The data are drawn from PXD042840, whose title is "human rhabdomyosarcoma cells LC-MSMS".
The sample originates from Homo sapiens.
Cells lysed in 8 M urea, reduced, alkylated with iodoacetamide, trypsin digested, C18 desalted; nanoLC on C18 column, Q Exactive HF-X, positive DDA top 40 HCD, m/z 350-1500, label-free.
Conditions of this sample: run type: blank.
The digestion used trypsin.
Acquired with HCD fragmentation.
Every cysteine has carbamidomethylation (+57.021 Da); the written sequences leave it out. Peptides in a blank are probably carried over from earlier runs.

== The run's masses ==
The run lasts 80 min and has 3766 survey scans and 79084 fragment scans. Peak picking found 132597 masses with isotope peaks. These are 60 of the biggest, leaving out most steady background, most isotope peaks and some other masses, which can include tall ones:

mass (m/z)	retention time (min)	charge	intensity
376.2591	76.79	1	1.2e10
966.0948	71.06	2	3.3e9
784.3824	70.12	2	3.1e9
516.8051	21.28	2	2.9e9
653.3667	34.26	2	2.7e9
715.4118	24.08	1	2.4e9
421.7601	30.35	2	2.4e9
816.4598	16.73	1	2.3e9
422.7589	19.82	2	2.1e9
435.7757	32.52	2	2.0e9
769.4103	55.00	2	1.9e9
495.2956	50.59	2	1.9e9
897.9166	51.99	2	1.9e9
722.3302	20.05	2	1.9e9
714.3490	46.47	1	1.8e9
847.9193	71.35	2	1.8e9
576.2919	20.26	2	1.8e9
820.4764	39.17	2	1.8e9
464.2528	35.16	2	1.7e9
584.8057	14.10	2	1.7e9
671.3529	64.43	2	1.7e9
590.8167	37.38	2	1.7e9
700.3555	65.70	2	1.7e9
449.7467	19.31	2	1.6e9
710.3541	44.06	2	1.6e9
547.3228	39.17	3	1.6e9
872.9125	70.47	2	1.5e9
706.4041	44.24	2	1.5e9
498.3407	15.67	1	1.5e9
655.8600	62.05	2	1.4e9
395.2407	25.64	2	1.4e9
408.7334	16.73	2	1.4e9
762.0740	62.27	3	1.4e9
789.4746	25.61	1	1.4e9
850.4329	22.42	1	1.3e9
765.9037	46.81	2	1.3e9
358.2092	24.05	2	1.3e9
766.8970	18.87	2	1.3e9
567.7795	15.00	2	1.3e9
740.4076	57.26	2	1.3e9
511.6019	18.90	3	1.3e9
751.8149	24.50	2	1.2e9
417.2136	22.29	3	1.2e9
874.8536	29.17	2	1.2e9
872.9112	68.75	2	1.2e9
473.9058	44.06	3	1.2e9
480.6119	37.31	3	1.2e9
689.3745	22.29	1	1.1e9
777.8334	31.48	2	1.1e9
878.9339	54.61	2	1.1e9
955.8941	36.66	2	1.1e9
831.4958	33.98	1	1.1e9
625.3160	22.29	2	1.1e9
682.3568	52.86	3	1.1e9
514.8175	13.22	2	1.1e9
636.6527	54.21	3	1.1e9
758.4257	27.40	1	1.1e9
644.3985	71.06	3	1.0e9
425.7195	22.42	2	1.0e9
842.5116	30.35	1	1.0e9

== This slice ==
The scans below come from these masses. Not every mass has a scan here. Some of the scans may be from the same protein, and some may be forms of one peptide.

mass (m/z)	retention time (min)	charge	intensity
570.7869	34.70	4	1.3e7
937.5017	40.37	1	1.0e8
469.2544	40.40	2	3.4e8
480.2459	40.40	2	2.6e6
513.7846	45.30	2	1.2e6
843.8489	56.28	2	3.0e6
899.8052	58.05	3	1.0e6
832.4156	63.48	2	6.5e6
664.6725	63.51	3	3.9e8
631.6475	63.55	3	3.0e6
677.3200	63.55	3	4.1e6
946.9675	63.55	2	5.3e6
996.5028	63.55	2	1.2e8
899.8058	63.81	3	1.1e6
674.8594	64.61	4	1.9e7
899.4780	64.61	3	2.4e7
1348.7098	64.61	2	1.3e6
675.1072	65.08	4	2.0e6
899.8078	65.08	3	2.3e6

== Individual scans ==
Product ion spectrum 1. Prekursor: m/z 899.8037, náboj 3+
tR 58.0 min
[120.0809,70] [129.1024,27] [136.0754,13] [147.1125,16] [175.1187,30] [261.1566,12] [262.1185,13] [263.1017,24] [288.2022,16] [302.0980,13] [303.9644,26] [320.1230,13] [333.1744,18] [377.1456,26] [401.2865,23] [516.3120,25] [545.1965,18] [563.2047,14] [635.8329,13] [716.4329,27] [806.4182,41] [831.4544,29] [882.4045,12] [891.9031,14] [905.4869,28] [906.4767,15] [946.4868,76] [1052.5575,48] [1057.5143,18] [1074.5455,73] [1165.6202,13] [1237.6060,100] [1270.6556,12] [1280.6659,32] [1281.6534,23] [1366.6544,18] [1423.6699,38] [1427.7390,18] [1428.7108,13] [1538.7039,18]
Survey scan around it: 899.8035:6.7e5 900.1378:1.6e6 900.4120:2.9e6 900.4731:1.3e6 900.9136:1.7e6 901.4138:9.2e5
Rank 1: KQKVEGTEPTTAFN(deam)LFVGNLNFNK
Confidence: very likely, 90%
Could also be: none found
From: Nucleolin (NCL, P19338)
Matched peaks: b2-H2O^2 at 120.08 | y1-H2O at 129.10 | y1 at 147.11 | y2 at 261.16 | b12^2 at 635.83 | y7 at 806.42 | y8 at 905.49 | b17^2 at 946.49 | y9 at 1052.56 | y10 at 1165.62 | b12 at 1270.66 | y11 at 1280.67 | y12 at 1427.74

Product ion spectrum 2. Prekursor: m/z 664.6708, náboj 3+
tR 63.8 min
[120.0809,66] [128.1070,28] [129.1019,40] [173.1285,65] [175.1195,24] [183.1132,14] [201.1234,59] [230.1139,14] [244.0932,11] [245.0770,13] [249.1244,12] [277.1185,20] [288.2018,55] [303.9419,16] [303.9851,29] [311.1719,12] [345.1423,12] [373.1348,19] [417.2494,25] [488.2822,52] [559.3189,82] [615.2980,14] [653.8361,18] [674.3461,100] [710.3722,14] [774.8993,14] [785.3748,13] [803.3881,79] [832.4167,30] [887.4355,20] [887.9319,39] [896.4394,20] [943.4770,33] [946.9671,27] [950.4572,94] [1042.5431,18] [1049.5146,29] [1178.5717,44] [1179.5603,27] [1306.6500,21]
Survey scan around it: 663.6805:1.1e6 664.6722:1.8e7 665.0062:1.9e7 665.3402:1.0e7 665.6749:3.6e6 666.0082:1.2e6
Rank 1: VTQDELKEVFEDAAEIR
Confidence: near certain, 99%
Could also be: none found
From: Nucleolin (NCL, P19338)
Matched peaks: imm F at 120.08 | a2 at 173.13 | y1 at 175.12 | b2-H2O at 183.11 | b2 at 201.12 | internal-TQ at 230.11 | internal-QD at 244.09 | internal-DE at 245.08 | internal-FE-CO at 249.12 | internal-FE at 277.12 | y2 at 288.20 | b3-H2O at 311.17 | internal-TQD at 345.14 | internal-QDE at 373.13 | y3 at 417.25 | y4 at 488.28 | y5 at 559.32 | y11^2 at 653.84 | y6 at 674.35 | y12^2 at 710.37 | y13^2 at 774.90 | y7-H2O at 785.37 | y7 at 803.39 | y14^2 at 832.42 | y15-H2O^2 at 887.44 | y15-NH3^2 at 887.93 | y15^2 at 896.44 | b8 at 943.48 | y16^2 at 946.97 | y8 at 950.46 | b9 at 1042.54 | y9 at 1049.51 | y10 at 1178.57 | y11 at 1306.65

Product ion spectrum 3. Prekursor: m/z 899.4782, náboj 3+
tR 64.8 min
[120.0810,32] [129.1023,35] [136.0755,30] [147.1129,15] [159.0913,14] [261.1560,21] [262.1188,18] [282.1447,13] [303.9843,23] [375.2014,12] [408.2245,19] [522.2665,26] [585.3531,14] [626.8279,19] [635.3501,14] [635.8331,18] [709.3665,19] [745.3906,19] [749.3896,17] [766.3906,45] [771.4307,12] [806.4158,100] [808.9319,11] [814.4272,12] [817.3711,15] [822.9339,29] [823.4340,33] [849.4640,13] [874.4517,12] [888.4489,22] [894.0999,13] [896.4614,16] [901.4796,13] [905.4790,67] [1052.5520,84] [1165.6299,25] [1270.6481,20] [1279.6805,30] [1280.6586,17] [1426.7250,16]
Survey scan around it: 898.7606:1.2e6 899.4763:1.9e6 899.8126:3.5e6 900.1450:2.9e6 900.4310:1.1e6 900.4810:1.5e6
Compared with scan 1, this peptide measures about 0.98 Da lighter. Recurring here: scan 1's b12, b12^2, y1, y2, y7, y8, y9 and y10. Moved by the same mass: scan 1's y11 to 1279.68.
Rank 1: KQKVEGTEPTTAFNLFVGNLNFNK
Confidence: near certain, 99%
Could also be: none found
From: Nucleolin (NCL, P19338)
Matched peaks: b2-H2O^2 at 120.08 | y1-H2O at 129.10 | y1 at 147.11 | y2 at 261.16 | internal-FN at 262.12 | y6^2 at 375.20 | y3 at 408.22 | y4 at 522.27 | b12-H2O^2 at 626.83 | y5 at 635.35 | b12^2 at 635.83 | b13^2 at 709.37 | y6 at 749.39 | b14^2 at 766.39 | b7 at 771.43 | y7 at 806.42 | b15-NH3^2 at 814.43 | b15^2 at 822.93 | b15^2 isotope at 823.43 | y8-NH3 at 888.45 | b16^2 at 896.46 | y8 at 905.48 | y9 at 1052.55 | y10 at 1165.63 | b12 at 1270.65 | y11 at 1279.68 | y12 at 1426.73

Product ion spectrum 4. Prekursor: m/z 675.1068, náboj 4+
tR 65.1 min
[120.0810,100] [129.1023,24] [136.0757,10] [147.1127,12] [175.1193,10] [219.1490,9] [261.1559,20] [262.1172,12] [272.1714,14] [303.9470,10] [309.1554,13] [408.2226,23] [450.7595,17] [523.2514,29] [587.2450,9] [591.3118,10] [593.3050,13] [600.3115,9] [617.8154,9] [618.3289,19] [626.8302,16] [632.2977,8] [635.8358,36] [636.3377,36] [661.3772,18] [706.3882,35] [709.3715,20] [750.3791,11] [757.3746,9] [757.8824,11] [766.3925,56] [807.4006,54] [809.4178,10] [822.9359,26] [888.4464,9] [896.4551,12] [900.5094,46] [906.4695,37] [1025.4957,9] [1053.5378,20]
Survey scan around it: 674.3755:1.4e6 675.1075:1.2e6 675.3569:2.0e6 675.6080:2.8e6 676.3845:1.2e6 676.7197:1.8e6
The same neutral mass as scan 1, at another charge, but 7 min later. A modification may sit on another residue here, which would move the fragments between the two sites. Shared peaks include scan 1's b12^2, y1 and y2.
Rank 1: KQKVEGTEPTTAFNLFVGNLN(deam)FNK
Confidence: near certain, 98%
Could also be: none found
From: Nucleolin (NCL, P19338)
Matched peaks: b2-H2O^2 at 120.08 | y1-H2O at 129.10 | y1 at 147.11 | y2 at 261.16 | internal-FN at 262.12 | y3 at 408.22 | y4 at 523.25 | b11-H2O^2 at 591.31 | b11^2 at 600.31 | b12-H2O^2 at 626.83 | b12^2 at 635.84 | y5 at 636.34 | b13^2 at 709.37 | y6 at 750.38 | b14-NH3^2 at 757.88 | b14^2 at 766.39 | y7 at 807.40 | b15^2 at 822.94 | y8 at 906.47 | y9 at 1053.54

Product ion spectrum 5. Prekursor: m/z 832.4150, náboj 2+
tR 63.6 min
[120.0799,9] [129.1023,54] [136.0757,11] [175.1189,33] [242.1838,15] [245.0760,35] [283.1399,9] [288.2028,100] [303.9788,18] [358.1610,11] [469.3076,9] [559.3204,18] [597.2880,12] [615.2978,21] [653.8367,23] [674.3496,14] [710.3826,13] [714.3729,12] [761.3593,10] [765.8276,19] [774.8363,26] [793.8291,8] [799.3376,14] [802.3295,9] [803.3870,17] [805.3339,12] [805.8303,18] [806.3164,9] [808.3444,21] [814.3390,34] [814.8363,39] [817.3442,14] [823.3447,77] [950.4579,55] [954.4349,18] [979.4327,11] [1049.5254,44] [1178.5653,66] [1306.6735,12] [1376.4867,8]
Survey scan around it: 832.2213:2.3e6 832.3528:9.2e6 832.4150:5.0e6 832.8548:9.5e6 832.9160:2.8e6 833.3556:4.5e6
Against scan 2, the neutral mass is about 328.18 Da lighter. Shared peaks include scan 2's y6, y7, y8, y9, y10, y11, y11^2 and y12^2. Moved by the same mass: that scan's b8 to 615.30 (b5 here), b9 to 714.37 (b6 here).
Rank 1: DELKEVFEDAAEIR
Confidence: near certain, 99%
Could also be: none found
From: Nucleolin (NCL, P19338)
Matched peaks: imm F at 120.08 | y1 at 175.12 | b2 at 245.08 | y2 at 288.20 | b3 at 358.16 | y5 at 559.32 | b5-H2O at 597.29 | b5 at 615.30 | y11^2 at 653.84 | y6 at 674.35 | y12^2 at 710.38 | b6 at 714.37 | y7 at 803.39 | y8 at 950.46 | y9 at 1049.53 | y10 at 1178.57 | y11 at 1306.67

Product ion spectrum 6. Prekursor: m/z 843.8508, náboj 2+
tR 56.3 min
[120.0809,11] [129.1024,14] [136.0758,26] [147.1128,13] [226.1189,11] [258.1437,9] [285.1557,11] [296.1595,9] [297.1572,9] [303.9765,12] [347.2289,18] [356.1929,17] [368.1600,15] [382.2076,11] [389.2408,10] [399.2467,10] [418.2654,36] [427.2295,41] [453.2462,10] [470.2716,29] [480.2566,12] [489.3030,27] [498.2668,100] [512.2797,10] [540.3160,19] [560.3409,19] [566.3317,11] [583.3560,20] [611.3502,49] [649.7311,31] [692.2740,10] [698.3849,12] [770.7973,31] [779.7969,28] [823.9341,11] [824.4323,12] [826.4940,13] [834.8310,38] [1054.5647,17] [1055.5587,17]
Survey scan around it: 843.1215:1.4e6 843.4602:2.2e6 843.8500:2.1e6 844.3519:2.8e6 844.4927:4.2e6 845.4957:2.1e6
Rank 1: FGYVDFESAEDLEK with a calcium ion in place of two protons (+37.947 Da) (unlocalised)
Confidence: toss-up, 40%
Could also be: none found
From: Nucleolin (NCL, P19338), if the peptide is right
Matched peaks: imm F at 120.08 | y1-H2O at 129.10 | imm Y at 136.08 | y1 at 147.11 | y2-H2O at 258.14 | b3 at 368.16 | y3 at 389.24 | parent-H2O^2 at 834.83

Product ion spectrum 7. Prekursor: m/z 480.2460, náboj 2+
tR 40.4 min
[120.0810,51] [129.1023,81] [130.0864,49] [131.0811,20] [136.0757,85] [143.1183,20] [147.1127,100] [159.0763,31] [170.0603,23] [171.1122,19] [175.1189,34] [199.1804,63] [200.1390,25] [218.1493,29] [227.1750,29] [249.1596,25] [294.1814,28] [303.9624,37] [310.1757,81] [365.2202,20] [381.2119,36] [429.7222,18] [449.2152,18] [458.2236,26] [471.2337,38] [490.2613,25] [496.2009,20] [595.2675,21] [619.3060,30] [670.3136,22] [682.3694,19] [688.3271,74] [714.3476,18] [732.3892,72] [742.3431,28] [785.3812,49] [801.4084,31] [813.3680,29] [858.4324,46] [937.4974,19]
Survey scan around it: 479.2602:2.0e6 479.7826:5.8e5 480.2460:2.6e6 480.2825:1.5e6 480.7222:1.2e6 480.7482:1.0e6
Rank 1: TGISDVFAK + a sodium ion in place of a proton (+21.982 Da) (site open)
Confidence: very likely, 90%
Could also be: none found
From: Nucleolin (NCL, P19338)
Matched peaks: imm F at 120.08 | y1-H2O at 129.10 | y1-NH3 at 130.09 | a2 at 131.08 | internal-GI-CO at 143.12 | y1 at 147.11 | b2 at 159.08 | internal-GI at 171.11 | y2-H2O at 200.14 | y2 at 218.15 | y3 at 365.22 | y8^2 at 429.72 | parent-H2O^2 at 471.23 | b5 at 496.20 | b6 at 595.27 | y6-H2O at 670.31 | y6 at 688.33 | a7 at 714.35 | b7 at 742.34 | a8 at 785.38 | y7 at 801.41 | b8 at 813.37 | y8 at 858.43

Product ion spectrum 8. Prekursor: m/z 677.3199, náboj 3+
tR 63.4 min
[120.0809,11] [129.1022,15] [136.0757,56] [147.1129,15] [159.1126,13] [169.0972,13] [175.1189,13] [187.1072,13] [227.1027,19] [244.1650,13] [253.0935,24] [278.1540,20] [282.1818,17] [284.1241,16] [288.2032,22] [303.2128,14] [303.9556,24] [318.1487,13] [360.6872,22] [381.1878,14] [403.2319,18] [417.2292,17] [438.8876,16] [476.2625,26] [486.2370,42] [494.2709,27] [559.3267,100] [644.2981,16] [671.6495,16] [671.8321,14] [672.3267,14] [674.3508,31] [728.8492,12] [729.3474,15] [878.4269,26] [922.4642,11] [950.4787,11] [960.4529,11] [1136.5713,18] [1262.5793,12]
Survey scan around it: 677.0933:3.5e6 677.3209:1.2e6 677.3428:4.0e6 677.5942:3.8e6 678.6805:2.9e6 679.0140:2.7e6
Rank 1: VTQDELKEVFEDAAEIR + a calcium ion in place of two protons (+37.947 Da) (site open)
Confidence: toss-up, 40%
Could also be: none found
From: Nucleolin (NCL, P19338), if the peptide is right
Matched peaks: imm F at 120.08 | y1 at 175.12 | y2 at 288.20 | y5 at 559.33 | y16^3 at 644.30 | parent-NH3^3 at 671.65 | y6 at 674.35 | y12^2 at 729.35

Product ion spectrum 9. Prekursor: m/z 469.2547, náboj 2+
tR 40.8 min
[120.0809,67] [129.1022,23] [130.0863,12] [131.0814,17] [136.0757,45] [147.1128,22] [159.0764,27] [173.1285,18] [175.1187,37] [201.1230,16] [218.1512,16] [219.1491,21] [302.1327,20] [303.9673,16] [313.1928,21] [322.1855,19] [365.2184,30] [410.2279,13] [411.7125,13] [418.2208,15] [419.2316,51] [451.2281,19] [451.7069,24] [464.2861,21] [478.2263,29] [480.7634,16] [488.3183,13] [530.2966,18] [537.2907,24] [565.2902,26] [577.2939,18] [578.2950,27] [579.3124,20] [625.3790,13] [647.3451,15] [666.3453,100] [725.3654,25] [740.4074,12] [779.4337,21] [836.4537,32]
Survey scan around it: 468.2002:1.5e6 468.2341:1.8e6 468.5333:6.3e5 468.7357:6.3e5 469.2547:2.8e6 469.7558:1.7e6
Relative to scan 7, this peptide measures about 21.98 Da lighter. Shared peaks include that scan's b2, y1, y2 and y3. Shifted by that mass: scan 7's y6 to 666.35, y7 to 779.43, y8 to 836.45.
Rank 1: TGISDVFAK
Confidence: near certain, 99%
Could also be: none found
From: Nucleolin (NCL, P19338)
Matched peaks: imm F at 120.08 | y1-H2O at 129.10 | y1-NH3 at 130.09 | a2 at 131.08 | y1 at 147.11 | b2 at 159.08 | y2-NH3 at 201.12 | y2 at 218.15 | internal-SDV at 302.13 | y3 at 365.22 | y4 at 464.29 | y5 at 579.31 | y6 at 666.35 | y7 at 779.43 | y8 at 836.45

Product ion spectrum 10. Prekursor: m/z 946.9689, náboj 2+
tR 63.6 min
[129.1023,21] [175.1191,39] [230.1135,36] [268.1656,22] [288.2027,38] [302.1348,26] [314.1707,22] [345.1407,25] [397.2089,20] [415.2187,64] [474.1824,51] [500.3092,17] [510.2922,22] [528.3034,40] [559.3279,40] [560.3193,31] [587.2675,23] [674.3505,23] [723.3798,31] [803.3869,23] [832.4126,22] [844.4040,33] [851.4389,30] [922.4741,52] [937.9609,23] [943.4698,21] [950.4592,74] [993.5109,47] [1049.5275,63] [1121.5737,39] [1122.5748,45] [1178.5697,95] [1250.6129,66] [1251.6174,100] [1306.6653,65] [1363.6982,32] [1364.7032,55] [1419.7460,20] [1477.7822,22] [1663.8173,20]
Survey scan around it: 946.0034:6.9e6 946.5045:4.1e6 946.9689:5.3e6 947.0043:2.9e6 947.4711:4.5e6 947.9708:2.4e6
Compared with scan 2, the neutral mass is about 99.07 Da lighter. The peaks in common include scan 2's y2, y6, y7, y8, y9, y10, y11 and y14^2. Moved by the same mass: that scan's b8 to 844.40 (b7 here), b9 to 943.47 (b8 here).
Rank 1: TQDELKEVFEDAAEIR
Confidence: near certain, 99%
Could also be: none found
From: Nucleolin (NCL, P19338)
Matched peaks: y1 at 175.12 | b2 at 230.11 | y2 at 288.20 | internal-AEI at 314.17 | b3 at 345.14 | b4 at 474.18 | b5 at 587.27 | y6 at 674.35 | y7 at 803.39 | y14^2 at 832.41 | b7 at 844.40 | parent-H2O^2 at 937.96 | b8 at 943.47 | y8 at 950.46 | y9 at 1049.53 | y10 at 1178.57 | y11 at 1306.67 | y12 at 1419.75 | y14 at 1663.82

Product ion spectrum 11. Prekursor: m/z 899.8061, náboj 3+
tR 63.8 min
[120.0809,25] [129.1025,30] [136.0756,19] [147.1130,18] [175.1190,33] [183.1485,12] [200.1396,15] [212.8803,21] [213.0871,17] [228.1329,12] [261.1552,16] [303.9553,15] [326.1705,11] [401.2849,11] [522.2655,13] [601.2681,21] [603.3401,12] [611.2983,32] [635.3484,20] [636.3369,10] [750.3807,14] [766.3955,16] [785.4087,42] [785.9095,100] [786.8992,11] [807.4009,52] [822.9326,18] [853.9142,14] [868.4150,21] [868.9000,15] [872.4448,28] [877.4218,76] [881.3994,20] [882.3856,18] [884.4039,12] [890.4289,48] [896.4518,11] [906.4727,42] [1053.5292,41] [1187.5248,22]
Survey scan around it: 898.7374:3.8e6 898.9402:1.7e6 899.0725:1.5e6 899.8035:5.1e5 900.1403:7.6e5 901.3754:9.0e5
The same neutral mass as scan 4, at another charge. A modification may sit on another residue here, which would move the fragments between the two sites. Shared peaks include scan 4's b14^2, b15^2, y1, y2, y6, y7, y8 and y9.
Rank 1: KQKVEGTEPTTAFNLFVGN(deam)LNFNK
Confidence: very likely, 85%
Could also be: none found
From: Nucleolin (NCL, P19338)
Matched peaks: b2-H2O^2 at 120.08 | y1-H2O at 129.10 | y1 at 147.11 | y2 at 261.16 | y4 at 522.27 | y5 at 635.35 | y6 at 750.38 | b14^2 at 766.40 | y7 at 807.40 | b15^2 at 822.93 | b16^2 at 896.45 | y8 at 906.47 | y9 at 1053.53

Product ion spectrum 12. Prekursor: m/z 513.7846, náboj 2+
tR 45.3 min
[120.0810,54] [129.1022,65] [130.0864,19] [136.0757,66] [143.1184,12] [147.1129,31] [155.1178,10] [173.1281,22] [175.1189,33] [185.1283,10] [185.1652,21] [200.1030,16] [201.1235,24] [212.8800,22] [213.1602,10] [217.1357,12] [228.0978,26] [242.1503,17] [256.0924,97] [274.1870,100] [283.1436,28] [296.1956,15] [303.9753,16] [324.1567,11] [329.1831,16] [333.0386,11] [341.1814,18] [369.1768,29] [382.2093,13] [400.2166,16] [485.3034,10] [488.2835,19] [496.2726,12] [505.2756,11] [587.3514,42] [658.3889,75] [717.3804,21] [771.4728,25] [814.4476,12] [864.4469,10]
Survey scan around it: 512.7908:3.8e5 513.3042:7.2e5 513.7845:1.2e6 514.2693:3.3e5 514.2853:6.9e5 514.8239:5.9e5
Rank 1: (+26)-NDLAVVDVR
Confidence: very likely, 85%
Could also be: none found
From: Nucleolin (NCL, P19338)
Matched peaks: y1 at 175.12 | internal-LA at 185.13 | a2 at 228.10 | b2 at 256.09 | y2 at 274.19 | a3 at 341.18 | b3 at 369.18 | y4 at 488.28 | y5 at 587.35 | y6 at 658.39 | y7 at 771.47

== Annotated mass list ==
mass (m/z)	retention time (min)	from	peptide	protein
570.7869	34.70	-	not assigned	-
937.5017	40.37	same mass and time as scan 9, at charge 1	TGISDVFAK	NCL
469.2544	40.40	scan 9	TGISDVFAK	NCL
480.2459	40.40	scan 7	TGISDVFAK + a sodium ion in place of a proton (+21.982 Da) (site open)	NCL
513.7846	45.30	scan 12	(+26)-NDLAVVDVR	NCL
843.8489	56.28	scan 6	FGYVDFESAEDLEK plus a calcium ion in place of two protons (+37.947 Da), site not determined (only a guess)	NCL, if the peptide is right
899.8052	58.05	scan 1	KQKVEGTEPTTAFN(deam)LFVGNLNFNK	NCL
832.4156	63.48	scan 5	DELKEVFEDAAEIR	NCL
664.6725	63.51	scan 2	VTQDELKEVFEDAAEIR	NCL
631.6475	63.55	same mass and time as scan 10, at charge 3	TQDELKEVFEDAAEIR	NCL
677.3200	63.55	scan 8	VTQDELKEVFEDAAEIR plus a calcium ion in place of two protons (+37.947 Da), site not determined (only a guess)	NCL, if the peptide is right
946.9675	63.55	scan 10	TQDELKEVFEDAAEIR	NCL
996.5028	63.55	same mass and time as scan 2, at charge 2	VTQDELKEVFEDAAEIR	NCL
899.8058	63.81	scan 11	KQKVEGTEPTTAFNLFVGN(deam)LNFNK	NCL
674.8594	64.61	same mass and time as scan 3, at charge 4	KQKVEGTEPTTAFNLFVGNLNFNK	NCL
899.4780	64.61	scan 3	KQKVEGTEPTTAFNLFVGNLNFNK	NCL
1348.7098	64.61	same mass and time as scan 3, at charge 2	KQKVEGTEPTTAFNLFVGNLNFNK	NCL
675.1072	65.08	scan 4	KQKVEGTEPTTAFNLFVGNLN(deam)FNK	NCL
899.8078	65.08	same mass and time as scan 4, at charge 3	KQKVEGTEPTTAFNLFVGNLN(deam)FNK	NCL

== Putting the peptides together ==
- Scans 1, 2, 3, 4, 5, 7, 9, 10, 11 and 12: 6 peptides of Nucleolin (NCL, P19338). These scans cover residues 295-318, 325-342 and 404-420 of its 710 residues. Scans 6 and 8 may belong here too.